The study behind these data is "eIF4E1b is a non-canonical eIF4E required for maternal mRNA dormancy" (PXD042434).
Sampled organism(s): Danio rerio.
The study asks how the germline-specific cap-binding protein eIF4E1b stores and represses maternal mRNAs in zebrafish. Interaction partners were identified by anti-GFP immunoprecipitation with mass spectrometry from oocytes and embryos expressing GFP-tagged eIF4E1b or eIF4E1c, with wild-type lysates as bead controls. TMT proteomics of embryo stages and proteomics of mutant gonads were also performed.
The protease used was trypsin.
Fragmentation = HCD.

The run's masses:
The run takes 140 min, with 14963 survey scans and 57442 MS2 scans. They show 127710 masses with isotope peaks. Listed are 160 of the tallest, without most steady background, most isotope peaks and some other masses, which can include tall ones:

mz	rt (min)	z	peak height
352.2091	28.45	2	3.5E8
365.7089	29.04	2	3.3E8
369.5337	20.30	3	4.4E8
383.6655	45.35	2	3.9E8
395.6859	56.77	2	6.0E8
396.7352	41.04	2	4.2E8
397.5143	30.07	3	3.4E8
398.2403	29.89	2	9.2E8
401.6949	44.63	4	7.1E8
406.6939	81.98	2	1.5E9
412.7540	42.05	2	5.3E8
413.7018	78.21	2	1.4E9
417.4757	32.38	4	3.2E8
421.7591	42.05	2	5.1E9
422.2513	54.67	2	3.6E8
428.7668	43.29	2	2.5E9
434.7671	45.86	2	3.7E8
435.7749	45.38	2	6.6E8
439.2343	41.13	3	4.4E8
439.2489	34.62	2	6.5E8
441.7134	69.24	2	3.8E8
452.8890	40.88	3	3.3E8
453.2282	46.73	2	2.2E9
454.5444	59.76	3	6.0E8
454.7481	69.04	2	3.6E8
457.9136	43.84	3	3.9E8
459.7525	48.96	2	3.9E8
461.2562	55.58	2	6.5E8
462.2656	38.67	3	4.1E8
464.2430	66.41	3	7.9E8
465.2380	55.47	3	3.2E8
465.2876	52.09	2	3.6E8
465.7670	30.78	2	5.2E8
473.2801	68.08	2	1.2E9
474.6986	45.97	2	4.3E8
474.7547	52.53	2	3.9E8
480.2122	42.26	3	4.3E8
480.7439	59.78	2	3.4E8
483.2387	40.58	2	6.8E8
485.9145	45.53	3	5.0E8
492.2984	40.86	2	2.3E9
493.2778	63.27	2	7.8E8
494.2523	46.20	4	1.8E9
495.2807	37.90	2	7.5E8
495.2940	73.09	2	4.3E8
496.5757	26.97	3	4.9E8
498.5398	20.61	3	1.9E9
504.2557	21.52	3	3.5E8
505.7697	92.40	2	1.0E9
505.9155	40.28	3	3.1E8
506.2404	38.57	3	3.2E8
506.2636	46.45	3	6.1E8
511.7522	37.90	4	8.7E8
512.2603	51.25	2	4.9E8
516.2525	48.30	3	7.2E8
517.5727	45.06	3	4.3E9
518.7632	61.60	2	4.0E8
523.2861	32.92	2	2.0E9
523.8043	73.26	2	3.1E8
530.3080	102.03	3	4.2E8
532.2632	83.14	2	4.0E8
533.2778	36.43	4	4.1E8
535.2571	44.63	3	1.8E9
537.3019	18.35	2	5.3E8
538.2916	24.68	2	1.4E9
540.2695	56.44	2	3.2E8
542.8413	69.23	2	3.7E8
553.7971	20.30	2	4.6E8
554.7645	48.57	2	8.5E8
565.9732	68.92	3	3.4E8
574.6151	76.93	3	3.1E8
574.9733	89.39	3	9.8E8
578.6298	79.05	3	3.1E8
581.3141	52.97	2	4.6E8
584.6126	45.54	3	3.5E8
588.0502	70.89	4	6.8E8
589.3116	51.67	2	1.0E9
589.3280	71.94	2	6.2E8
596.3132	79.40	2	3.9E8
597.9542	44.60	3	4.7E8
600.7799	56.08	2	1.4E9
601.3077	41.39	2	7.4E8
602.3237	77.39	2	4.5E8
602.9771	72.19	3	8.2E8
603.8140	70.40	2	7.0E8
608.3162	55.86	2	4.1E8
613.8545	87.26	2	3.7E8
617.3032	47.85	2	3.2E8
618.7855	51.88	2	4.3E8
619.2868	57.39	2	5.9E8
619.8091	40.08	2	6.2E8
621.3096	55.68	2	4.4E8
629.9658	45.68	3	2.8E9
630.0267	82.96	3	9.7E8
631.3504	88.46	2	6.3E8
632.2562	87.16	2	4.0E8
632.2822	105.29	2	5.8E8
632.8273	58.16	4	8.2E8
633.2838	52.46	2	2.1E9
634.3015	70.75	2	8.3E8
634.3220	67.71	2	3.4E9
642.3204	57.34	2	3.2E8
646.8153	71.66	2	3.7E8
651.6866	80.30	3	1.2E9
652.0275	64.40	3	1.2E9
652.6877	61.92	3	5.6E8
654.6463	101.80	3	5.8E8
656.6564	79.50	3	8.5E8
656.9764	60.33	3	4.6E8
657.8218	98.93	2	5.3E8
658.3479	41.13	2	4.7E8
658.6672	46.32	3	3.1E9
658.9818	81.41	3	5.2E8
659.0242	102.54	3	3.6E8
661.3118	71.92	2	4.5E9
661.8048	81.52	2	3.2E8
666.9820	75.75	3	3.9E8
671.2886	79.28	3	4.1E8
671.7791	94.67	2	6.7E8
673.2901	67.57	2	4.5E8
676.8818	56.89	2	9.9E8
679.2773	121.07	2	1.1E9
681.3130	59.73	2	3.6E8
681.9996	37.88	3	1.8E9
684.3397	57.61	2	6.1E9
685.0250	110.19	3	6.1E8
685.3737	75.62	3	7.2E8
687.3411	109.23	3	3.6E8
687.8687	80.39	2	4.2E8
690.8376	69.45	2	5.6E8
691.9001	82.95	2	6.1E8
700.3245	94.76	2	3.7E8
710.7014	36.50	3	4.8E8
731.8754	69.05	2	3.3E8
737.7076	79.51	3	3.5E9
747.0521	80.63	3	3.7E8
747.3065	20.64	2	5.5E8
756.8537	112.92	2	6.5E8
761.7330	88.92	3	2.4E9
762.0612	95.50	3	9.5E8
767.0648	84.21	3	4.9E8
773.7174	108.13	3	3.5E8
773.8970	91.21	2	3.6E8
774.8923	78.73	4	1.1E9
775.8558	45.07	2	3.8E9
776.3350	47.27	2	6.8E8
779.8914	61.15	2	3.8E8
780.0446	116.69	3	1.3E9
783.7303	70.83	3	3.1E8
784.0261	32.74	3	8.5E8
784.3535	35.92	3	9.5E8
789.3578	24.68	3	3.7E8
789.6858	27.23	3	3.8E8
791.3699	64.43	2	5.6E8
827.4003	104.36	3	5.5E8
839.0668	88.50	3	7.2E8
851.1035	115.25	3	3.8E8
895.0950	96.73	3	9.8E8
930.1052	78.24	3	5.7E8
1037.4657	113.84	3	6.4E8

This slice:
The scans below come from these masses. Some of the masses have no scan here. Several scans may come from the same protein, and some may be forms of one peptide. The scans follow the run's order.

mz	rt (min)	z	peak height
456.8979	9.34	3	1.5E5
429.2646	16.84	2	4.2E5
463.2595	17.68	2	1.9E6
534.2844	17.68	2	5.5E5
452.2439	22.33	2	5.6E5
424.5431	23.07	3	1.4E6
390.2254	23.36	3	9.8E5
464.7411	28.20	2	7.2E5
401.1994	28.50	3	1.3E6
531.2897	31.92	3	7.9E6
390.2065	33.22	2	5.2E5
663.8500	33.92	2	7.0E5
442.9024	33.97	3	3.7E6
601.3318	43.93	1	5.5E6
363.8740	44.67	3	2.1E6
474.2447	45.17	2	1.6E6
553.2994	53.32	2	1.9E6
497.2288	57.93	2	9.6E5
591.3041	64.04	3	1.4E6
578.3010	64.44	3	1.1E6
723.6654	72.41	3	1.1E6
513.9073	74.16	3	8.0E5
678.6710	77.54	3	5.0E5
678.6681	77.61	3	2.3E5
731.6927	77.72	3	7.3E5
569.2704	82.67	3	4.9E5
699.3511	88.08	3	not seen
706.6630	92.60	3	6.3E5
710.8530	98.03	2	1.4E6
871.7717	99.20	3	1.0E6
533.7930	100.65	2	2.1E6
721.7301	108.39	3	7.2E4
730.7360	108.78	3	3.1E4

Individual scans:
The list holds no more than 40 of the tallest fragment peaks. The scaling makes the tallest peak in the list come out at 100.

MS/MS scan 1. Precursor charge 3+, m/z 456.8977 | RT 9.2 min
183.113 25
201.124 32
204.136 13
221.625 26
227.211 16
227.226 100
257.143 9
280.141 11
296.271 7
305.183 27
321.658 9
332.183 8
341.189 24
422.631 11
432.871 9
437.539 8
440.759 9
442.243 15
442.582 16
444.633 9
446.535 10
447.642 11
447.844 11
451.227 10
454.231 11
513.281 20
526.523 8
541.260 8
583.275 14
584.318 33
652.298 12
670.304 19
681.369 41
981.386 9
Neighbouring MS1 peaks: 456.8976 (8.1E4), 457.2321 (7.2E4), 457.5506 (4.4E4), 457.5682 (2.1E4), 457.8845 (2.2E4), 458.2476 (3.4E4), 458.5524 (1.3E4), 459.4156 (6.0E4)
Possible peptides:
  EVKDESPAAHTGK (prob. 99%)
Source protein: AHNAK nucleoprotein (ahnak, F1QZ50)
Peaks accounted for: 204.136 (y2); 305.183 (y3); 442.243 (y4); 221.625 (y4^2+); 513.281 (y5); 257.143 (y5^2+); 584.318 (y6); 681.369 (y7); 341.189 (y7^2+); 583.275 (b11^2+); 332.183 (y7-H2O^2+); 454.231 (b4-H2O); 670.304 (b6-H2O); 201.124 (a2); 451.227 (p-NH3^3+); 280.141 (internal AAH)

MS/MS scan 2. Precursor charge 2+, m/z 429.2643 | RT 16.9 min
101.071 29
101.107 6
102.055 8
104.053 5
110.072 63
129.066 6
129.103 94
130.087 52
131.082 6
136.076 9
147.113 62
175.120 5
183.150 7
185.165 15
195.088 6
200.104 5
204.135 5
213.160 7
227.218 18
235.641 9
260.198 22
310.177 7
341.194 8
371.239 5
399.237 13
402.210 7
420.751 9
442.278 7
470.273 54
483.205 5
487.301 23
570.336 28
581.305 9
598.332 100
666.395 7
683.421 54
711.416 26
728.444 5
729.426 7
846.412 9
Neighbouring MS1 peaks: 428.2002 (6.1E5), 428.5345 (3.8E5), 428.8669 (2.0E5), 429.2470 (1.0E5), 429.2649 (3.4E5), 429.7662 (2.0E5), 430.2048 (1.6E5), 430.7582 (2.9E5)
Possible peptides:
  REIAQLK (prob. 95%)
Source protein: Unconventional myosin-XVIIIa isoform X1 (myo18ab, A0AC58HCU3)
Peaks accounted for: 147.113 (y1); 260.198 (y2); 399.237 (b3); 470.273 (b4); 235.641 (b4^2+); 598.332 (b5); 711.416 (b6); 129.103 (y1-H2O); 130.087 (y1-NH3); 581.305 (b5-NH3); 371.239 (a3); 442.278 (a4); 570.336 (a5); 683.421 (a6); 420.751 (p-NH3^2+); 200.104 (internal AQ); 101.071 (imm. Q); 101.107 (imm. K); 102.055 (imm. E)

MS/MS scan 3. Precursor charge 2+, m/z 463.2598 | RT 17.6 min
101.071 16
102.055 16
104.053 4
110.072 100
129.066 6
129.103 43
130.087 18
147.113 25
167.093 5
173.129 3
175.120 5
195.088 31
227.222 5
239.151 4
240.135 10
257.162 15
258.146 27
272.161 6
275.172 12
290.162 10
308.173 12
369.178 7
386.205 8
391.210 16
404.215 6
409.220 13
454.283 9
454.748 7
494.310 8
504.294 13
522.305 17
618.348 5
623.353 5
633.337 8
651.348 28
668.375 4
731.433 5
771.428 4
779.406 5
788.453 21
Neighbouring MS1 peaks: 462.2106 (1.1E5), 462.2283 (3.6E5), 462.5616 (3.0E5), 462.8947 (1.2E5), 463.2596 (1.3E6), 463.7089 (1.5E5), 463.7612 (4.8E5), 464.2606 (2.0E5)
Possible peptides:
  HGLTIEQK (prob. 99%)
Source protein: AHNAK nucleoprotein (ahnak, F1QZ50)
Peaks accounted for: 147.113 (y1); 275.172 (y2); 404.215 (y3); 618.348 (y5); 731.433 (y6); 788.453 (y7); 195.088 (b2); 308.173 (b3); 409.220 (b4); 522.305 (b5); 651.348 (b6); 779.406 (b7); 129.103 (y1-H2O); 130.087 (y1-NH3); 257.162 (y2-H2O); 258.146 (y2-NH3); 386.205 (y3-H2O); 771.428 (y7-NH3); 290.162 (b3-H2O); 391.210 (b4-H2O); 504.294 (b5-H2O); 633.337 (b6-H2O); 167.093 (a2); 494.310 (a5); 623.353 (a6); 454.748 (p-NH3^2+); 272.161 (internal GLT); 101.071 (imm. Q); 102.055 (imm. E); 110.072 (imm. H)

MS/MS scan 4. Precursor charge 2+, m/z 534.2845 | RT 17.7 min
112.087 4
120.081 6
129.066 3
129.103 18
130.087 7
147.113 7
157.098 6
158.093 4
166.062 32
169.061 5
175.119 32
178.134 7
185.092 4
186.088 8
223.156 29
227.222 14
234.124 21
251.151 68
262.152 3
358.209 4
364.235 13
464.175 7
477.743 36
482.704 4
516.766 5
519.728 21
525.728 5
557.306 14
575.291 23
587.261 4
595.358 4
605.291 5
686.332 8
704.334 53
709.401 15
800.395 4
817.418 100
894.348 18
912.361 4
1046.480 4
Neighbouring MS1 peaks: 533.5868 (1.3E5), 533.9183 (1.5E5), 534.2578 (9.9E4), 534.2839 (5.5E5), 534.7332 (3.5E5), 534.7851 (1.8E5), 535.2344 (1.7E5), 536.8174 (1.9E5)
Possible peptides:
  LHLEGQQSR (prob. 99%)
Source protein: Unconventional myosin-XVIIIa isoform X1 (myo18ab, A0AC58HCU3)
Peaks accounted for: 175.119 (y1); 262.152 (y2); 575.291 (y5); 704.334 (y6); 817.418 (y7); 477.743 (y8^2+); 251.151 (b2); 364.235 (b3); 158.093 (y1-NH3); 800.395 (y7-NH3); 223.156 (a2); 186.088 (internal GQ); 112.087 (imm. R-NH3)

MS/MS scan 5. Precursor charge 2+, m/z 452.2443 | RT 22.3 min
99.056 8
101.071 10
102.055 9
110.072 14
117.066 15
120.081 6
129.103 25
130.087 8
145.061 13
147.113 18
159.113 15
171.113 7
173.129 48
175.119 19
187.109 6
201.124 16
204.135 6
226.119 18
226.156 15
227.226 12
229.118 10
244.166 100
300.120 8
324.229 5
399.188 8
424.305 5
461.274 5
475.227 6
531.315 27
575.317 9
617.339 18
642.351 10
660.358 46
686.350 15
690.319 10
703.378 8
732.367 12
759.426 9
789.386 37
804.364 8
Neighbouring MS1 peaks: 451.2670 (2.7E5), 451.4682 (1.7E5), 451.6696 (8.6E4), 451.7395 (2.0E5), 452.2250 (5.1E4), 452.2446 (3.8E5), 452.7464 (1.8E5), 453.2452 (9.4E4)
Possible peptides:
  GSVETSVPK (prob. 99%)
Source protein: AHNAK nucleoprotein (ahnak, F1QZ50)
Peaks accounted for: 147.113 (y1); 244.166 (y2); 531.315 (y5); 660.358 (y6); 759.426 (y7); 145.061 (b2); 129.103 (y1-H2O); 130.087 (y1-NH3); 226.156 (y2-H2O); 642.351 (y6-H2O); 226.119 (b3-H2O); 117.066 (a2); 159.113 (internal SV-CO); 187.109 (internal SV); 201.124 (internal VE-CO); 229.118 (internal VE); 102.055 (imm. E)

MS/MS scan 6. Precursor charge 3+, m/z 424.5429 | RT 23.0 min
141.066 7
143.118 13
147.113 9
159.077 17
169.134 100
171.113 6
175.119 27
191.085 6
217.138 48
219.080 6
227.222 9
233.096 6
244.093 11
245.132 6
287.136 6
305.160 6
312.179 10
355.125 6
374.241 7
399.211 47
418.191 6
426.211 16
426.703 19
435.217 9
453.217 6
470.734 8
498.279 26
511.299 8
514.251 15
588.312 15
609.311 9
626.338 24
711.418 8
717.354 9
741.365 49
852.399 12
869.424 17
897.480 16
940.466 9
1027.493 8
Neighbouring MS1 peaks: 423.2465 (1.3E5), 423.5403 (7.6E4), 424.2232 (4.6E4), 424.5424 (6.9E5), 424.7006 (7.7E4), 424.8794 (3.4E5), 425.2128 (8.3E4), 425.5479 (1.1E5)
Possible peptides:
  LMSAQDQVSHR (prob. 99%)
Source protein: Unconventional myosin-XVIIIa isoform X1 (myo18ab, A0AC58HCU3)
Peaks accounted for: 175.119 (y1); 312.179 (y2); 399.211 (y3); 498.279 (y4); 626.338 (y5); 741.365 (y6); 869.424 (y7); 435.217 (y7^2+); 940.466 (y8); 470.734 (y8^2+); 1027.493 (y9); 514.251 (y9^2+); 245.132 (b2); 609.311 (y5-NH3); 305.160 (y5-NH3^2+); 852.399 (y7-NH3); 426.211 (y7-H2O^2+); 426.703 (y7-NH3^2+); 217.138 (a2); 141.066 (internal SA-H2O); 159.077 (internal SA); 191.085 (internal MS-CO); 219.080 (internal MS); 244.093 (internal QD); 287.136 (internal SAQ)
Probable second peptide in the scan: VAGM(ox)GESLHGAVK [z=3] - 147.113 (y1); 171.113 (b2); 374.241 (y4); 511.299 (y5); 711.418 (y7); 897.480 (y9)

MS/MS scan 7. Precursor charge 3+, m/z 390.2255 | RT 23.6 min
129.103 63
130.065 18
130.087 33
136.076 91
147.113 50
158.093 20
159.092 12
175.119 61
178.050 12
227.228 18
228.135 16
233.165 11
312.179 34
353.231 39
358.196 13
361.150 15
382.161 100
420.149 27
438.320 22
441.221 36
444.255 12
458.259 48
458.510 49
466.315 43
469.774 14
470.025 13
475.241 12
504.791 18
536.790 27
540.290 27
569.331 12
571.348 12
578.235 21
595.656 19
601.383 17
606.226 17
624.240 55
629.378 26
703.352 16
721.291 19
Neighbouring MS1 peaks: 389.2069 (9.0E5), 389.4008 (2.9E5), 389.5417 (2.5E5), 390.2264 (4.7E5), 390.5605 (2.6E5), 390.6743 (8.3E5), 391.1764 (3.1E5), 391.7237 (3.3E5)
Possible peptides:
  RPVLYVEHR (prob. 99%)
Source protein: Transcription factor 25 (tcf25, Q68EJ4)
Peaks accounted for: 175.119 (y1); 312.179 (y2); 441.221 (y3); 540.290 (y4); 703.352 (y5); 458.259 (y7^2+); 353.231 (b3); 466.315 (b4); 629.378 (b5); 158.093 (y1-NH3); 438.320 (a4); 601.383 (a5); 136.076 (imm. Y)

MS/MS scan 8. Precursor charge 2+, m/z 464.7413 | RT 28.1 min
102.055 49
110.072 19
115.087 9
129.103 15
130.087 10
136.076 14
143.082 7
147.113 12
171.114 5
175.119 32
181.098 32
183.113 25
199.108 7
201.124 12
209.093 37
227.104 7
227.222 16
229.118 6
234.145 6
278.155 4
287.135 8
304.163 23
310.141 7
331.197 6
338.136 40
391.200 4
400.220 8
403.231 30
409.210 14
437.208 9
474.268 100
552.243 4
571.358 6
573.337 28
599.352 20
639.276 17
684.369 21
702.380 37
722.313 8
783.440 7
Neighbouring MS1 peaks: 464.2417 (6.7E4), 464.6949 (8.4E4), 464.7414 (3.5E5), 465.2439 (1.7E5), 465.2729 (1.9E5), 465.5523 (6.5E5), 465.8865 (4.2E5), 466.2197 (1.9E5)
Possible peptides:
  EPEVAVER (prob. 99%)
Source protein: AHNAK nucleoprotein (ahnak, F1QZ50)
Peaks accounted for: 175.119 (y1); 304.163 (y2); 403.231 (y3); 474.268 (y4); 573.337 (y5); 702.380 (y6); 400.220 (y7^2+); 227.104 (b2); 287.135 (y2-NH3); 684.369 (y6-H2O); 209.093 (b2-H2O); 338.136 (b3-H2O); 437.208 (b4-H2O); 102.055 (a1); 199.108 (a2); 171.114 (internal VA); 201.124 (internal EV-CO); 229.118 (internal EV)

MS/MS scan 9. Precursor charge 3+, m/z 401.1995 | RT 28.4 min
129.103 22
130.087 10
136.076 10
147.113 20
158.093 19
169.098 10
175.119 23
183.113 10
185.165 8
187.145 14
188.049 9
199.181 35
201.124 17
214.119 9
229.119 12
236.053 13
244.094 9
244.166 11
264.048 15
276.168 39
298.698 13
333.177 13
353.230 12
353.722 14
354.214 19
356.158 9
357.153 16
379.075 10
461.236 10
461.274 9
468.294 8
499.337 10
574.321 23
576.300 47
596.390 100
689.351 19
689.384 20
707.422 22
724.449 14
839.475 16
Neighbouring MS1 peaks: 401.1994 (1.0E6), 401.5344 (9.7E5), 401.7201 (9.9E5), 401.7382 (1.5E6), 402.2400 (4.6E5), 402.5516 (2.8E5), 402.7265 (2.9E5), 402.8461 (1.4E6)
Possible peptides:
  VNC[+45.9877]DQPVRPK (prob. 90%)
Source protein: Nidogen-2 isoform X1 (nid2a, A0A8M2BH70)
Peaks accounted for: 147.113 (y1); 244.166 (y2); 499.337 (y4); 596.390 (y5); 298.698 (y5^2+); 724.449 (y6); 839.475 (y7); 214.119 (b2); 129.103 (y1-H2O); 130.087 (y1-NH3); 707.422 (y6-NH3); 354.214 (y6-NH3^2+); 353.230 (internal PVR); 379.075 (internal NC[+45.9877]D)

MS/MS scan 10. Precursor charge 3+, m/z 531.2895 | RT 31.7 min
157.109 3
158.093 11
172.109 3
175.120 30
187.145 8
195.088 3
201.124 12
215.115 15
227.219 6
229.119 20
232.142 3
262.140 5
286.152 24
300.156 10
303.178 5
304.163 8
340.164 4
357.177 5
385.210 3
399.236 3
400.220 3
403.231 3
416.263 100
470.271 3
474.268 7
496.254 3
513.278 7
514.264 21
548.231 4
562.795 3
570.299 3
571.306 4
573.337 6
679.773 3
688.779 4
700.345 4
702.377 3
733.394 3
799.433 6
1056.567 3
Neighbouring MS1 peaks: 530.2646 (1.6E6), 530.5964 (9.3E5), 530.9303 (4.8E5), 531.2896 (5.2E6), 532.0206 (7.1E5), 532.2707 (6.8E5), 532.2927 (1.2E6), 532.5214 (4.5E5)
Relative to scan 8, the neutral mass is about 663.38 Da heavier. Recurring here: scan 8's y1, y2, y3, y4, y5, y6 and y7^2+.
Possible peptides:
  VEGHIKEPEVAVER (prob. 99%)
Source protein: AHNAK nucleoprotein (ahnak, F1QZ50)
Peaks accounted for: 175.120 (y1); 304.163 (y2); 403.231 (y3); 474.268 (y4); 573.337 (y5); 702.377 (y6); 799.433 (y7); 400.220 (y7^2+); 1056.567 (y9); 229.119 (b2); 157.109 (y1-H2O); 158.093 (y1-NH3); 286.152 (y2-H2O); 201.124 (a2); 300.156 (internal EVA)

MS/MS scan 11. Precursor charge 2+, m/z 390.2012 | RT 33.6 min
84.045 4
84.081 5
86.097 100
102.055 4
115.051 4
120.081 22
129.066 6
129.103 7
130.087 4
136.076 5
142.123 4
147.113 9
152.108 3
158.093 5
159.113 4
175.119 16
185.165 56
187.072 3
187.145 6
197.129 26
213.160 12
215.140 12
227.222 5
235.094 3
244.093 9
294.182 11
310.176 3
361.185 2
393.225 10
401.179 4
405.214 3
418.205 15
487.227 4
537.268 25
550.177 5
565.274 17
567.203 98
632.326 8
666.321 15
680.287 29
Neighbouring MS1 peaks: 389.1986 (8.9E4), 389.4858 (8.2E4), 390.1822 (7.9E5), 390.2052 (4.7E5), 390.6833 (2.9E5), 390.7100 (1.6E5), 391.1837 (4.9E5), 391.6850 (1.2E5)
Possible peptides:
  EIGGEFK (prob. 95%)
Source protein: AHNAK nucleoprotein (ahnak, F1QZ50)
Peaks accounted for: 147.113 (y1); 294.182 (y2); 537.268 (y5); 129.103 (y1-H2O); 130.087 (y1-NH3); 405.214 (y3-H2O); 102.055 (a1); 215.140 (a2); 244.093 (internal GGE); 84.045 (imm. E-H2O); 84.081 (imm. K-NH3); 86.097 (imm. L/I); 120.081 (imm. F)

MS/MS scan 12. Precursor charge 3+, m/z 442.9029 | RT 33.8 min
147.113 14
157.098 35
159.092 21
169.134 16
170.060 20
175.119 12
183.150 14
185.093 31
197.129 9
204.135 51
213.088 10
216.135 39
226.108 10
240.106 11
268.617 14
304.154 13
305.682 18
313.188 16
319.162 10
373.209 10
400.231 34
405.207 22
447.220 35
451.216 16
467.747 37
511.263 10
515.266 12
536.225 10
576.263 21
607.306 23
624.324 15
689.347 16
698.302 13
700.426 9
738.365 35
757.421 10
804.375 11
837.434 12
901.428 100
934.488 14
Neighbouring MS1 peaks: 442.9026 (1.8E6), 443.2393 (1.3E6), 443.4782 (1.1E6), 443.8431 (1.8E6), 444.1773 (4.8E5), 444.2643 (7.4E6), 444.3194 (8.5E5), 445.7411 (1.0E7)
Possible peptides:
  LPSKPDIEGADGK (prob. 99%)
Source protein: AHNAK nucleoprotein (ahnak, F1QZ50)
Peaks accounted for: 147.113 (y1); 204.135 (y2); 319.162 (y3); 447.220 (y5); 576.263 (y6); 689.347 (y7); 804.375 (y8); 901.428 (y9); 451.216 (y9^2+); 515.266 (y10^2+); 607.306 (y12^2+); 405.207 (y12^3+); 183.150 (a2); 313.188 (internal PSK)
Probable second peptide in the scan: WATHGVPSPVNSHPQR [z=4] - 175.119 (y1); 400.231 (y3); 624.324 (y5); 738.365 (y6); 837.434 (y7); 934.488 (y8)

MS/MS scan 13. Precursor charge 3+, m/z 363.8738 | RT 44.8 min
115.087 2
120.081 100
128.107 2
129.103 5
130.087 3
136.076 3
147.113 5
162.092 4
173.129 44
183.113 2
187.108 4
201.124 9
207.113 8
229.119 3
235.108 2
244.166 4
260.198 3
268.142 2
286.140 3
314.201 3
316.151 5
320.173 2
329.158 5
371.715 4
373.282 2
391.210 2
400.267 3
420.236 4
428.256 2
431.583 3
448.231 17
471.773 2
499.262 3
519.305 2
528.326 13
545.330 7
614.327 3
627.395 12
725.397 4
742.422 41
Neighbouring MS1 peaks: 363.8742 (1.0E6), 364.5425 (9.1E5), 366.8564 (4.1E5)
Possible peptides:
  FSIDVQRPK (prob. 99%)
Source protein: AHNAK nucleoprotein (ahnak, F1QZ50)
Peaks accounted for: 147.113 (y1); 244.166 (y2); 400.267 (y3); 528.326 (y4); 627.395 (y5); 314.201 (y5^2+); 742.422 (y6); 371.715 (y6^2+); 428.256 (y7^2+); 471.773 (y8^2+); 235.108 (b2); 129.103 (y1-H2O); 130.087 (y1-NH3); 725.397 (y6-NH3); 207.113 (a2); 173.129 (internal SI-CO); 183.113 (internal SI-H2O); 201.124 (internal SI); 229.119 (internal ID); 316.151 (internal SID); 499.262 (internal DVQR); 120.081 (imm. F)

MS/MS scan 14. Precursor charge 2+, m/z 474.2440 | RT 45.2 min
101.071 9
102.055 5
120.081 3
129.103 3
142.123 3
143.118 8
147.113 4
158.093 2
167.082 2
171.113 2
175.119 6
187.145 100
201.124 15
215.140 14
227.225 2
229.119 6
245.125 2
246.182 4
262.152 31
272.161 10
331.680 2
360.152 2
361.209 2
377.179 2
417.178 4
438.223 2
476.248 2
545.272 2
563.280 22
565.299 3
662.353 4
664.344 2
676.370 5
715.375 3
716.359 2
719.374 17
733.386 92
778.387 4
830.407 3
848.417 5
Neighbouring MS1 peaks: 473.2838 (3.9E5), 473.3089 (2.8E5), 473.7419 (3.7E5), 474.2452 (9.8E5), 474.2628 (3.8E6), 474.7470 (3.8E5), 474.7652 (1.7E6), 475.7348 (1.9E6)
Possible peptides:
  VEGPGFDVK (prob. 90%)
Source protein: AHNAK nucleoprotein (ahnak, F1QZ50)
Peaks accounted for: 147.113 (y1); 246.182 (y2); 361.209 (y3); 565.299 (y5); 662.353 (y6); 331.680 (y6^2+); 719.374 (y7); 848.417 (y8); 229.119 (b2); 129.103 (y1-H2O); 830.407 (y8-H2O); 201.124 (a2); 102.055 (imm. E); 120.081 (imm. F)
Probable second peptide in the scan: TIGISVDSR [z=2] - 175.119 (y1); 215.140 (b2); 262.152 (y2); 272.161 (b3); 377.179 (y3); 476.248 (y4); 563.280 (y5); 733.386 (y7)

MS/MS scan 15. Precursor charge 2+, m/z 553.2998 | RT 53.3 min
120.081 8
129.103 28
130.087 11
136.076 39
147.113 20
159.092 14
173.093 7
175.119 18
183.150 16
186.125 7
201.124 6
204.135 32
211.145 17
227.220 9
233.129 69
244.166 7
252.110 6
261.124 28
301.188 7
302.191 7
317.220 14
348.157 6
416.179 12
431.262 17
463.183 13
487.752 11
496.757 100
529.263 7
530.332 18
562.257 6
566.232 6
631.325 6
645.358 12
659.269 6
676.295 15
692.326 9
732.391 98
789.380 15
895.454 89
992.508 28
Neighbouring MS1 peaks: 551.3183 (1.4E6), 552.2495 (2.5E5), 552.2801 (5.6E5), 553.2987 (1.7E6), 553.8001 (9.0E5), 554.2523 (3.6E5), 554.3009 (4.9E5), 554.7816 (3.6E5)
Possible peptides:
  IPYSDVNIGK (prob. 99%)
Source protein: alpha-1,2-Mannosidase (man1b1a, E7F4N5)
Peaks accounted for: 147.113 (y1); 204.135 (y2); 317.220 (y3); 431.262 (y4); 530.332 (y5); 645.358 (y6); 732.391 (y7); 895.454 (y8); 992.508 (y9); 496.757 (y9^2+); 211.145 (b2); 789.380 (b7); 129.103 (y1-H2O); 130.087 (y1-NH3); 186.125 (y2-H2O); 487.752 (y9-H2O^2+); 183.150 (a2); 233.129 (internal PY-CO); 261.124 (internal PY); 348.157 (internal PYS); 416.179 (internal SDVN); 463.183 (internal PYSD); 562.257 (internal PYSDV); 676.295 (internal PYSDVN); 136.076 (imm. Y)

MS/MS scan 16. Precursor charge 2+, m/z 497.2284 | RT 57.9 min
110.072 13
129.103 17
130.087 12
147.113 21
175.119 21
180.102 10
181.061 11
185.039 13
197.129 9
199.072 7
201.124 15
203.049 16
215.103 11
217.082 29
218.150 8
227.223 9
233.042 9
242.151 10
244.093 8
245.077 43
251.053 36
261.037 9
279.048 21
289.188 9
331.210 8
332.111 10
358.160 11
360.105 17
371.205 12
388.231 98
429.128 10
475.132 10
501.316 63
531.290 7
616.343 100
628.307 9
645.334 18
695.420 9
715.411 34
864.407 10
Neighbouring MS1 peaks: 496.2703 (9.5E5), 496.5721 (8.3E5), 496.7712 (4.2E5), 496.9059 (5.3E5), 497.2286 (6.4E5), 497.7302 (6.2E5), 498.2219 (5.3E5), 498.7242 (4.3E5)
Possible peptides:
  EC[+45.9877]VDIGGVR (prob. 90%)
Source protein: Lectin, mannose-binding 2 (lman2, A5PMC4)
Peaks accounted for: 175.119 (y1); 331.210 (y3); 388.231 (y4); 501.316 (y5); 616.343 (y6); 715.411 (y7); 864.407 (y8); 279.048 (b2); 371.205 (y4-NH3); 261.037 (b2-H2O); 360.105 (b3-H2O); 475.132 (b4-H2O); 251.053 (a2); 215.103 (internal VD)
Probable second peptide in the scan: DELQDEINNQAAK [z=3] - 147.113 (y1); 218.150 (y2); 245.077 (b2); 289.188 (y3); 358.160 (b3); 531.290 (y5); 645.334 (y6)

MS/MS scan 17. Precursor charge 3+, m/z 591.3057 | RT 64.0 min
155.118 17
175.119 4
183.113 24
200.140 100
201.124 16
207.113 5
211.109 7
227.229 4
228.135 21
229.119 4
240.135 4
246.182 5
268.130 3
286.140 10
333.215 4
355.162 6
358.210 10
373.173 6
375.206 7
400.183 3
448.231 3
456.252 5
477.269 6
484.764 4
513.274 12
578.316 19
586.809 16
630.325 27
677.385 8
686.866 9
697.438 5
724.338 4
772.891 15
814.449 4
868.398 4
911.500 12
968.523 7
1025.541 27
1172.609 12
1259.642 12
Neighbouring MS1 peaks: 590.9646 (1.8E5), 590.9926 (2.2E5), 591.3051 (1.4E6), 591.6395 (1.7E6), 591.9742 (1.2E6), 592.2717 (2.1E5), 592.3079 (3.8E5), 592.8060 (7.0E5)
Possible peptides:
  NLGDISFGGPHVTGSSVK (prob. 99%)
Source protein: AHNAK nucleoprotein (ahnak, F1QZ50)
Peaks accounted for: 246.182 (y2); 333.215 (y3); 477.269 (y5); 578.316 (y6); 677.385 (y7); 814.449 (y8); 911.500 (y9); 456.252 (y9^2+); 968.523 (y10); 484.764 (y10^2+); 1025.541 (y11); 1172.609 (y12); 586.809 (y12^2+); 1259.642 (y13); 630.325 (y13^2+); 686.866 (y14^2+); 772.891 (y16^2+); 228.135 (b2); 400.183 (b4); 513.274 (b5); 211.109 (b2-NH3); 268.130 (b3-NH3); 200.140 (a2); 183.113 (internal IS-H2O); 201.124 (internal IS); 229.119 (internal DI); 286.140 (internal LGD); 373.173 (internal GDIS)

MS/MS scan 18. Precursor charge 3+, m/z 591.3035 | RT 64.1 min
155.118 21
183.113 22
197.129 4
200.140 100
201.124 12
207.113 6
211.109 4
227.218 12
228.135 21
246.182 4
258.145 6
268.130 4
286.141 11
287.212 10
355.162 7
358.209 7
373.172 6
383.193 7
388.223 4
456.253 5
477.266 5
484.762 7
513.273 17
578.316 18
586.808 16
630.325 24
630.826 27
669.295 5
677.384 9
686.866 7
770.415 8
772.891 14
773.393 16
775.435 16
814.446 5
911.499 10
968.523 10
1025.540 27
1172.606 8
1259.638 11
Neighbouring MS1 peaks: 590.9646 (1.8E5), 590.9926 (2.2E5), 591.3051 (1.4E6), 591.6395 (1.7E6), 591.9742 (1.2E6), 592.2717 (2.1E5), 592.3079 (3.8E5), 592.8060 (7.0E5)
Same precursor as scan 17 and at about the same time. Shared peaks include that scan's y10^2+, y11, y12, y12^2+, y13, y13^2+, y14^2+ and y16^2+.
Possible peptides:
  NLGDISFGGPHVTGSSVK (prob. 99%)
Source protein: AHNAK nucleoprotein (ahnak, F1QZ50)
Peaks accounted for: 246.182 (y2); 477.266 (y5); 578.316 (y6); 677.384 (y7); 814.446 (y8); 911.499 (y9); 456.253 (y9^2+); 968.523 (y10); 484.762 (y10^2+); 1025.540 (y11); 1172.606 (y12); 586.808 (y12^2+); 1259.638 (y13); 630.325 (y13^2+); 686.866 (y14^2+); 772.891 (y16^2+); 228.135 (b2); 513.273 (b5); 211.109 (b2-NH3); 268.130 (b3-NH3); 200.140 (a2); 183.113 (internal IS-H2O); 201.124 (internal IS); 258.145 (internal VTG); 286.141 (internal LGD); 373.172 (internal GDIS); 630.826 (y13^2+ M+1); 773.393 (y16^2+ M+1)

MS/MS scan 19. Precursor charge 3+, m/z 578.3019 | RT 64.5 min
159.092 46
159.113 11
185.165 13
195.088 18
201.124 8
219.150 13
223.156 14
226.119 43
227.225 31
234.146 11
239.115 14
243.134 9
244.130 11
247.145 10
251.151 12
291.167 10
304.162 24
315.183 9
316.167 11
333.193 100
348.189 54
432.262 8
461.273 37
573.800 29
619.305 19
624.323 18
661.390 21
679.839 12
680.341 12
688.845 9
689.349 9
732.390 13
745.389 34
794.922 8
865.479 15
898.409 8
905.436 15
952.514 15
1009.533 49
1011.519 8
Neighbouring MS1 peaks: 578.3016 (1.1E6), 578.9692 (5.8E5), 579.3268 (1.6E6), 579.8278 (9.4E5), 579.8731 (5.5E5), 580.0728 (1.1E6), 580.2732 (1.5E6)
Possible peptides:
  GSVLETHGSGFSIIGGSK (prob. 99%)
Source protein: AHNAK nucleoprotein (ahnak, F1QZ50)
Peaks accounted for: 234.146 (y2); 291.167 (y3); 348.189 (y4); 461.273 (y5); 661.390 (y7); 865.479 (y9); 952.514 (y10); 1009.533 (y11); 573.800 (y12^2+); 624.323 (y13^2+); 688.845 (y14^2+); 745.389 (y15^2+); 794.922 (y16^2+); 244.130 (b3); 679.839 (y14-H2O^2+); 226.119 (b3-H2O); 195.088 (internal HG); 201.124 (internal SI); 239.115 (internal TH); 243.134 (internal LE); 680.341 (y14-H2O^2+ M+1); 689.349 (y14^2+ M+1)

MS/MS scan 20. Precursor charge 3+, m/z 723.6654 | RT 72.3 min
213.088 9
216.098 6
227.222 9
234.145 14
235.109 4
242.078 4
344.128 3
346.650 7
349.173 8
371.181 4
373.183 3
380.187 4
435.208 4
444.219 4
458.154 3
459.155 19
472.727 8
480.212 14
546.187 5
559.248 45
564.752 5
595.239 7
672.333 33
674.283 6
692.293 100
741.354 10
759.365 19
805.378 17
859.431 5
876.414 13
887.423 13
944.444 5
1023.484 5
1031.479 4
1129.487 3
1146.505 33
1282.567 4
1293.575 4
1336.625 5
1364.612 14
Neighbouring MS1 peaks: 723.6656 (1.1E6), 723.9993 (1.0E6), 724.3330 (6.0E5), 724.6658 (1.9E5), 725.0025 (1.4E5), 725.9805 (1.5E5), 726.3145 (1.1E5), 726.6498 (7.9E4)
Possible peptides:
  RSEADISQGSDFAIPDMDSK (prob. 99%)
Source protein: AHNAK nucleoprotein (ahnak, F1QZ50)
Peaks accounted for: 234.145 (y2); 349.173 (y3); 480.212 (y4); 595.239 (y5); 692.293 (y6); 346.650 (y6^2+); 805.378 (y7); 876.414 (y8); 1023.484 (y9); 1282.567 (y12); 373.183 (b3); 444.219 (b4); 559.248 (b5); 672.333 (b6); 759.365 (b7); 380.187 (b7^2+); 887.423 (b8); 944.444 (b9); 472.727 (b9^2+); 1031.479 (b10); 1146.505 (b11); 1293.575 (b12); 1364.612 (b13); 674.283 (y6-H2O); 741.354 (b7-H2O); 371.181 (b7-H2O^2+); 435.208 (b8-H2O^2+); 1129.487 (b11-NH3); 564.752 (b11-H2O^2+); 859.431 (a8); 1336.625 (a13); 213.088 (internal PD); 216.098 (internal SQ); 344.128 (internal PDM); 459.155 (internal PDMD); 546.187 (internal PDMDS)

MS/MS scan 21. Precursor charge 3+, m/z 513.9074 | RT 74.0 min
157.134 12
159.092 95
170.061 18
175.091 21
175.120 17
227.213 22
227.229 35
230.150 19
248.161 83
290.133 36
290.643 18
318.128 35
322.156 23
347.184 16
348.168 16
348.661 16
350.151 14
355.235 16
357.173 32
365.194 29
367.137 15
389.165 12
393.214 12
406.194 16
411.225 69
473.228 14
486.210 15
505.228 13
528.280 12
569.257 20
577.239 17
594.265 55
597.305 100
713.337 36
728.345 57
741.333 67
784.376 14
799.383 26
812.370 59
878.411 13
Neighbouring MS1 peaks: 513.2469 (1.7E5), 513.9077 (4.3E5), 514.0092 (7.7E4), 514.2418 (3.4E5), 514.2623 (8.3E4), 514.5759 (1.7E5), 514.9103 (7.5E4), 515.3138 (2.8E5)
Possible peptides:
  NLHGDGFAMWYTK (prob. 99%)
Source protein: Lectin, mannose-binding 2 (lman2, A5PMC4)
Peaks accounted for: 248.161 (y2); 411.225 (y3); 597.305 (y4); 728.345 (y5); 799.383 (y6); 713.337 (y12^2+); 365.194 (b3); 594.265 (b6); 741.333 (b7); 812.370 (b8); 230.150 (y2-H2O); 393.214 (y3-H2O); 290.643 (y4-NH3^2+); 347.184 (b3-H2O); 348.168 (b3-NH3); 577.239 (b6-NH3); 784.376 (a8); 290.133 (internal MW-CO); 318.128 (internal MW); 322.156 (internal WY-CO); 350.151 (internal WY); 367.137 (internal HGDG); 389.165 (internal AMW); 159.092 (imm. W)

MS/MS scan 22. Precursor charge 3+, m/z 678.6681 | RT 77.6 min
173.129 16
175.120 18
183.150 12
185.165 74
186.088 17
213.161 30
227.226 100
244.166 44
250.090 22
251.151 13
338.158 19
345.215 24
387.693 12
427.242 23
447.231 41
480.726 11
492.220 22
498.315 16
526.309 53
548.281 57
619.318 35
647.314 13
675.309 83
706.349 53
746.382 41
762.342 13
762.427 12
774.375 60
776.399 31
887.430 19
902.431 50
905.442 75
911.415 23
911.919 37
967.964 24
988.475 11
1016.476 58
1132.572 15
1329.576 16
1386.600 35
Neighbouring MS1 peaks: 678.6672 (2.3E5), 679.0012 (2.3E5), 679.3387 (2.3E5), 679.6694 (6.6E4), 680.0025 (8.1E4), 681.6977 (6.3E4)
Possible peptides:
  RGVNVC[+45.9877]VQNIESNVMTPK (prob. 90%)
Source protein: AHNAK nucleoprotein (ahnak, F1QZ50)
Peaks accounted for: 244.166 (y2); 345.215 (y3); 776.399 (y7); 905.442 (y8); 1132.572 (y10); 427.242 (b4); 526.309 (b5); 675.309 (b6); 338.158 (b6^2+); 774.375 (b7); 387.693 (b7^2+); 902.431 (b8); 1016.476 (b9); 887.430 (y8-H2O); 498.315 (a5); 647.314 (a6); 746.382 (a7)

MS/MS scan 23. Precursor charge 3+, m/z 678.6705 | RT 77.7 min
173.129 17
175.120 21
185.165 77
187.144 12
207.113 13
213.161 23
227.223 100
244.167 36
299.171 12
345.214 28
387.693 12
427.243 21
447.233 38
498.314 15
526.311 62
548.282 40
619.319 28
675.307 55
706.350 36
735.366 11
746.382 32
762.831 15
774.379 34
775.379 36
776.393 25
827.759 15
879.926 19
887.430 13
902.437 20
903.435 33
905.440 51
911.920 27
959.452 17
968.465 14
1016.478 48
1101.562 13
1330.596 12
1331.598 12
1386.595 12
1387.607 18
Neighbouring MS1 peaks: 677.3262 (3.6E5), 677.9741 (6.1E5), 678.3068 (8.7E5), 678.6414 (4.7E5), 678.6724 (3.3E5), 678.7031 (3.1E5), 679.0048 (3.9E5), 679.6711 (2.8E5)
Same precursor as scan 22 and at about the same time. The peaks in common include scan 22's b7, b7^2+, b8, b9, y2, y3, y7 and y8.
Possible peptides:
  RGVNVC[+45.9877]VQNIESNVMTPK (prob. 90%)
Source protein: AHNAK nucleoprotein (ahnak, F1QZ50)
Peaks accounted for: 244.167 (y2); 345.214 (y3); 776.393 (y7); 905.440 (y8); 427.243 (b4); 526.311 (b5); 675.307 (b6); 774.379 (b7); 387.693 (b7^2+); 902.437 (b8); 1016.478 (b9); 887.430 (y8-H2O); 498.314 (a5); 746.382 (a7)

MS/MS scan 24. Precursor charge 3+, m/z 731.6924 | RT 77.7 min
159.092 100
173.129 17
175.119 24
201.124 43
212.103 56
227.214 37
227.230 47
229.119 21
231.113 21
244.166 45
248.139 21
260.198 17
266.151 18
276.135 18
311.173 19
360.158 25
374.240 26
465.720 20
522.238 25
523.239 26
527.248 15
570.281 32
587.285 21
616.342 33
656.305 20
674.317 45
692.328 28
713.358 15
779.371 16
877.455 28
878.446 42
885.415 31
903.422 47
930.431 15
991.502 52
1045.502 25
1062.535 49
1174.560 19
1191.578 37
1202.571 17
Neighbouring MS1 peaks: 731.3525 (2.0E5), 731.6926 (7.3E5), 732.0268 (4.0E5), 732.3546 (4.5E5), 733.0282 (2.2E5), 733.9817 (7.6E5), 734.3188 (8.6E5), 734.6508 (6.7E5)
Possible peptides:
  QFTVESPNVEANFNNQNLK (prob. 99%)
Source protein: AHNAK nucleoprotein (ahnak, F1QZ50)
Peaks accounted for: 260.198 (y2); 374.240 (y3); 616.342 (y5); 877.455 (y7); 991.502 (y8); 1062.535 (y9); 1191.578 (y10); 276.135 (b2); 692.328 (b6); 903.422 (b8); 1202.571 (b11); 713.358 (y6-NH3); 1045.502 (y9-NH3); 1174.560 (y10-NH3); 360.158 (b3-NH3); 587.285 (b5-H2O); 674.317 (b6-H2O); 885.415 (b8-H2O); 248.139 (a2); 173.129 (internal TV-CO); 201.124 (internal TV); 212.103 (internal PN); 229.119 (internal VE); 311.173 (internal PNV)

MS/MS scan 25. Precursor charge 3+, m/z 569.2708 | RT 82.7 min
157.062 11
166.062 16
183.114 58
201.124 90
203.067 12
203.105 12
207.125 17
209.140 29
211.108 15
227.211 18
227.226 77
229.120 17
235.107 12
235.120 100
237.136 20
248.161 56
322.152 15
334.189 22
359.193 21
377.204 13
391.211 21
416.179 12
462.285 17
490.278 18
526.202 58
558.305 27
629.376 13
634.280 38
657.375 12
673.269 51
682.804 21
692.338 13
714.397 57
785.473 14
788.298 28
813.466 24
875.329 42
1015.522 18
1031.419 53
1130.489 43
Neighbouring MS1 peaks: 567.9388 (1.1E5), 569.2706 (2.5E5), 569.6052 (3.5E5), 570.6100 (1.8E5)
Possible peptides:
  EVLPHVGVSDFC[+45.9877]ETK (prob. 90%)
Source protein: DNA-directed RNA polymerase subunit beta (polr2b, A0A8M1N6S0)
Peaks accounted for: 248.161 (y2); 377.204 (y3); 526.202 (y4); 673.269 (y5); 788.298 (y6); 875.329 (y7); 1031.419 (y9); 1130.489 (y10); 634.280 (y11^2+); 682.804 (y12^2+); 229.120 (b2); 359.193 (y3-H2O); 211.108 (b2-H2O); 558.305 (b5-H2O); 657.375 (b6-H2O); 714.397 (b7-H2O); 813.466 (b8-H2O); 1015.522 (b10-H2O); 201.124 (a2); 203.067 (internal SD); 207.125 (internal PH-CO); 209.140 (internal HV-CO); 235.120 (internal PH); 237.136 (internal HV); 334.189 (internal PHV); 391.211 (internal PHVG); 490.278 (internal PHVGV)

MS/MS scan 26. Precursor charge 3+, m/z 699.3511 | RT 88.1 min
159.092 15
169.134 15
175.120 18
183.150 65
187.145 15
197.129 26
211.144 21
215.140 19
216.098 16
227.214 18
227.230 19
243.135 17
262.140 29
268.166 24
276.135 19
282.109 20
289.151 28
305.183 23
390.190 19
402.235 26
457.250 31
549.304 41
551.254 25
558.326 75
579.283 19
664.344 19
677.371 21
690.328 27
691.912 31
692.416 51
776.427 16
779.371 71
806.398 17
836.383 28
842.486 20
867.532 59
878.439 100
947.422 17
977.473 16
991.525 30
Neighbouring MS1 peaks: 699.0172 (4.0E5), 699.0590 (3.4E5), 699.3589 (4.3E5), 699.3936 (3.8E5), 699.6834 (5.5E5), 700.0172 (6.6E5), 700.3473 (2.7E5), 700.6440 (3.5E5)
Possible peptides:
  LTALQSQLEFQEQSMVDK with an M+1 precursor (prob. 55%)
  another sequence or form (prob. 45%)
Source protein: Unconventional myosin-XVIIIa isoform X1 (myo18ab, A0AC58HCU3), if the peptide is right
Peaks accounted for: 262.140 (y2); 579.283 (y5); 836.383 (y7); 215.140 (b2); 947.422 (y8-NH3); 197.129 (b2-H2O); 268.166 (b3-H2O); 187.145 (a2)

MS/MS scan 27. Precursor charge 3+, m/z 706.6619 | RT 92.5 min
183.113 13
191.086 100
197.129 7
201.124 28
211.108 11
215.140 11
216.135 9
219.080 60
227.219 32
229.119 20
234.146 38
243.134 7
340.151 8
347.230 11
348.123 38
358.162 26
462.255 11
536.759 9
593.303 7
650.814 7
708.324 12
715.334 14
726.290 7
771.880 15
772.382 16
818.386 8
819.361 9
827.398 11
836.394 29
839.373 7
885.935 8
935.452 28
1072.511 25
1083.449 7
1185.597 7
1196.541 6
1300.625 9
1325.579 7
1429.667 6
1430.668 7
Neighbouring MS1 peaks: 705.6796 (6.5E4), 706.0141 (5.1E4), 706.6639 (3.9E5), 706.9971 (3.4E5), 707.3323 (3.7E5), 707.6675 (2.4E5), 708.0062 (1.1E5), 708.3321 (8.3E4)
Possible peptides:
  SMEVEIEDLHVQMDDISK (prob. 99%)
Source protein: Unconventional myosin-XVIIIa isoform X1 (myo18ab, A0AC58HCU3)
Peaks accounted for: 234.146 (y2); 347.230 (y3); 462.255 (y4); 708.324 (y6); 935.452 (y8); 1072.511 (y9); 536.759 (y9^2+); 1185.597 (y10); 593.303 (y10^2+); 1300.625 (y11); 650.814 (y11^2+); 1429.667 (y12); 715.334 (y12^2+); 771.880 (y13^2+); 885.935 (y15^2+); 219.080 (b2); 348.123 (b3); 216.135 (y2-H2O); 819.361 (y7-NH3); 827.398 (y14-H2O^2+); 191.086 (a2); 183.113 (internal IS-H2O); 201.124 (internal IS); 211.108 (internal EV-H2O); 215.140 (internal EI-CO); 229.119 (internal EV); 243.134 (internal EI); 340.151 (internal EVE-H2O); 358.162 (internal EVE); 772.382 (y13^2+ M+1); 1430.668 (y12 M+1)

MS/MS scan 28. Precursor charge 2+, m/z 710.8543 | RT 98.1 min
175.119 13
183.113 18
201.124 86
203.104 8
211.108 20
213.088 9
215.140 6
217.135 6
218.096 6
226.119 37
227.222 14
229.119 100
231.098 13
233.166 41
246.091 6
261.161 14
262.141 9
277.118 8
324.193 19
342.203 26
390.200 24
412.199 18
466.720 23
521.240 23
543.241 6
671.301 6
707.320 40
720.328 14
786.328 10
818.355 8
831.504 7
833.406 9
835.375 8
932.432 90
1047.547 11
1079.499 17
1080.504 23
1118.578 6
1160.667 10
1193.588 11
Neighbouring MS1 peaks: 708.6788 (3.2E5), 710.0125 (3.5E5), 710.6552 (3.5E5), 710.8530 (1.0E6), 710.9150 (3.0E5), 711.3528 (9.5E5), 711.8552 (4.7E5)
Possible peptides:
  EVLFPQWMGADK (prob. 99%)
Source protein: AHNAK nucleoprotein (ahnak, F1QZ50)
Peaks accounted for: 262.141 (y2); 390.200 (y4); 521.240 (y5); 707.320 (y6); 835.375 (y7); 932.432 (y8); 466.720 (y8^2+); 1079.499 (y9); 229.119 (b2); 342.203 (b3); 818.355 (y7-NH3); 211.108 (b2-H2O); 324.193 (b3-H2O); 201.124 (a2); 226.119 (internal PQ); 233.166 (internal LF-CO); 261.161 (internal LF); 412.199 (internal PQW); 543.241 (internal PQWM); 671.301 (internal PQWMGA); 1080.504 (y9 M+1)

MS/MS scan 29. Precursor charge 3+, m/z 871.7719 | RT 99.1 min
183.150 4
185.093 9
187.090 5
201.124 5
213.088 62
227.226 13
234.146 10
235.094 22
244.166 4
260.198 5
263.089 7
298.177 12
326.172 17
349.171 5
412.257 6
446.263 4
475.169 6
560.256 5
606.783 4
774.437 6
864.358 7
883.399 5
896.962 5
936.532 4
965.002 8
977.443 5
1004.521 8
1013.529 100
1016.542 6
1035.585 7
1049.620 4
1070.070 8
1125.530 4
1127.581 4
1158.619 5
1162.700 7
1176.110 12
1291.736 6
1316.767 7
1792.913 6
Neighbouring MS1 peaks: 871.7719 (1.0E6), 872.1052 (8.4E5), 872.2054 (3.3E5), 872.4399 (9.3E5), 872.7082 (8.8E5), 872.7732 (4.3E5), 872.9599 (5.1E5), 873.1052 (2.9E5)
Possible peptides:
  KHELEMDIESLEAANQSLQADLK with an M+1 precursor (prob. 90%)
Source protein: Unconventional myosin-XVIIIa isoform X1 (myo18ab, A0AC58HCU3)
Peaks accounted for: 260.198 (y2); 446.263 (y4); 774.437 (y7); 1016.542 (y9); 1158.619 (y11); 883.399 (b7); 1125.530 (b9); 606.783 (b10^2+)

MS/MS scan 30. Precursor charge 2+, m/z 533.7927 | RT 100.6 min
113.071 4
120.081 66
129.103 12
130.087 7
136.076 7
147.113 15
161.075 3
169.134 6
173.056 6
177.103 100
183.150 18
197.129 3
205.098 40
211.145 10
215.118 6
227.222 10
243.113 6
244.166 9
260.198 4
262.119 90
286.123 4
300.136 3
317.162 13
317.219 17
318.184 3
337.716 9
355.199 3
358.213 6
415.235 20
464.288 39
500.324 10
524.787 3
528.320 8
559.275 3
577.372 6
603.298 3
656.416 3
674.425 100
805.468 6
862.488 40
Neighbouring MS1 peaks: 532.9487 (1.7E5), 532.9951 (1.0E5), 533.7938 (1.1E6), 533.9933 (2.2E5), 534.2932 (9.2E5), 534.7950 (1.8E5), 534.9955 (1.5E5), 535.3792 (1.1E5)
Possible peptides:
  GFGMPIFGLK (prob. 99%)
Source protein: AHNAK nucleoprotein (ahnak, F1QZ50)
Peaks accounted for: 147.113 (y1); 260.198 (y2); 317.219 (y3); 464.288 (y4); 577.372 (y5); 674.425 (y6); 337.716 (y6^2+); 805.468 (y7); 862.488 (y8); 205.098 (b2); 262.119 (b3); 603.298 (b6); 129.103 (y1-H2O); 130.087 (y1-NH3); 177.103 (a2); 524.787 (p-H2O^2+); 183.150 (internal PI-CO); 211.145 (internal PI); 286.123 (internal GMP); 318.184 (internal IFG); 358.213 (internal PIF); 415.235 (internal PIFG); 528.320 (internal PIFGL); 120.081 (imm. F)

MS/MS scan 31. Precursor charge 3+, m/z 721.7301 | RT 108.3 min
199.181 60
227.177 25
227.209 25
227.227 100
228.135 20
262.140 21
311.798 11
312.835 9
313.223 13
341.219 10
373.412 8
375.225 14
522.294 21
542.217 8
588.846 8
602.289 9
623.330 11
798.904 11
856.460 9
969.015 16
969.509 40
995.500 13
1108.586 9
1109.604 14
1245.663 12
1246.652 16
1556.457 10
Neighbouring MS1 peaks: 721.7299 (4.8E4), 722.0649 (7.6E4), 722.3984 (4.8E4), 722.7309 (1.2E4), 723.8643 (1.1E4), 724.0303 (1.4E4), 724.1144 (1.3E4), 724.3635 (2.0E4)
Possible peptides:
  ILGGLLSTYHLSGDTLFLDK (prob. 90%)
Source protein: alpha-1,2-Mannosidase (man1b1a, E7F4N5)
Peaks accounted for: 262.140 (y2); 375.225 (y3); 522.294 (y4); 995.500 (y9); 1108.586 (y10); 1245.663 (y11); 623.330 (y11^2+); 798.904 (y14^2+); 969.015 (y18^2+); 227.177 (b2); 341.219 (b4); 199.181 (a2); 313.223 (a4); 228.135 (internal LGG)

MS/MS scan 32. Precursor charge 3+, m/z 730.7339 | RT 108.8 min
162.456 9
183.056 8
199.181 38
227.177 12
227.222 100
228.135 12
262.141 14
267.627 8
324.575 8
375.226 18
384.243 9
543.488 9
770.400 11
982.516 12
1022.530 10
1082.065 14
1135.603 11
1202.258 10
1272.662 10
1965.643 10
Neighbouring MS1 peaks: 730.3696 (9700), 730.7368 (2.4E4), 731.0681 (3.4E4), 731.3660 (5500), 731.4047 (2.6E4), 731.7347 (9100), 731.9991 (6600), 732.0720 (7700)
Possible peptides:
  ILGGLLSTYHLTGDNLFLDK (prob. 90%)
Source protein: a variant or close relative of alpha-1,2-Mannosidase (man1b1a, E7F4N5)
Peaks accounted for: 262.141 (y2); 375.226 (y3); 1022.530 (y9); 1135.603 (y10); 1272.662 (y11); 982.516 (y18^2+); 227.177 (b2); 199.181 (a2); 228.135 (internal LGG)

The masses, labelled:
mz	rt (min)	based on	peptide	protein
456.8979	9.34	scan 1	EVKDESPAAHTGK	ahnak
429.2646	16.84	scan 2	REIAQLK	myo18ab
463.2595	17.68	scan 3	HGLTIEQK	ahnak
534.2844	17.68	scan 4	LHLEGQQSR	myo18ab
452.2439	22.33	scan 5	GSVETSVPK	ahnak
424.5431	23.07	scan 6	LMSAQDQVSHR	myo18ab
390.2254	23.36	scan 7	RPVLYVEHR	tcf25
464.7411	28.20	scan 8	EPEVAVER	ahnak
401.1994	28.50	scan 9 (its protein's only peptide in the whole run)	VNC[+45.9877]DQPVRPK	nid2a (rests on one peptide)
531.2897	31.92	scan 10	VEGHIKEPEVAVER	ahnak
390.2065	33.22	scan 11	EIGGEFK	ahnak
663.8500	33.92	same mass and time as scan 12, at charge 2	LPSKPDIEGADGK	ahnak
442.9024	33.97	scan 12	LPSKPDIEGADGK	ahnak
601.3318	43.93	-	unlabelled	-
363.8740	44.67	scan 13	FSIDVQRPK	ahnak
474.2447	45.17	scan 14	VEGPGFDVK	ahnak
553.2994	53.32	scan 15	IPYSDVNIGK	man1b1a
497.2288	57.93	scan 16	EC[+45.9877]VDIGGVR	lman2
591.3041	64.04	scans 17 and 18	NLGDISFGGPHVTGSSVK	ahnak
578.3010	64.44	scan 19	GSVLETHGSGFSIIGGSK	ahnak
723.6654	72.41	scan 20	RSEADISQGSDFAIPDMDSK	ahnak
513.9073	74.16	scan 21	NLHGDGFAMWYTK	lman2
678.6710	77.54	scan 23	RGVNVC[+45.9877]VQNIESNVMTPK	ahnak
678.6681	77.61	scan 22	RGVNVC[+45.9877]VQNIESNVMTPK	ahnak
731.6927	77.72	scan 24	QFTVESPNVEANFNNQNLK	ahnak
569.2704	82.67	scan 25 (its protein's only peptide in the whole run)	EVLPHVGVSDFC[+45.9877]ETK	polr2b (rests on one peptide)
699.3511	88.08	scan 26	LTALQSQLEFQEQSMVDK with an M+1 precursor (uncertain)	myo18ab, if the peptide is right
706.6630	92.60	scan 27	SMEVEIEDLHVQMDDISK	myo18ab
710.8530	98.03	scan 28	EVLFPQWMGADK	ahnak
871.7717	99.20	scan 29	KHELEMDIESLEAANQSLQADLK with an M+1 precursor	myo18ab
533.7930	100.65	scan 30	GFGMPIFGLK	ahnak
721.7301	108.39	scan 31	ILGGLLSTYHLSGDTLFLDK	man1b1a
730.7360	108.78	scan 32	ILGGLLSTYHLTGDNLFLDK	a variant or close relative of man1b1a

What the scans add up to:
- Scans 1, 3, 5, 8, 10, 11, 12, 13, 14, 17, 18, 19, 20, 22, 23, 24, 28 and 30: 16 peptides of AHNAK nucleoprotein (ahnak, F1QZ50). These scans cover residues 9-28, 37-49, 228-245, 332-349, 374-382, 387-406, 423-429, 438-456, 537-554, 686-698, 730-752, 759-768 and 772-780 of its 6417 residues.
- Scans 2, 4, 6, 27 and 29: 5 peptides of Unconventional myosin-XVIIIa isoform X1 (myo18ab, A0AC58HCU3). These scans cover residues 1639-1647, 1831-1841, 1878-1884, 1903-1920 and 2096-2118 of its 2689 residues. Scan 26 may belong here too.
- Scans 15, 31 and 32: 3 peptides of alpha-1,2-Mannosidase (man1b1a, E7F4N5) or of its close relatives.
- Scans 16 and 21: 2 peptides of Lectin, mannose-binding 2 (lman2, A5PMC4). These scans cover residues 124-136 and 236-244 of its 354 residues.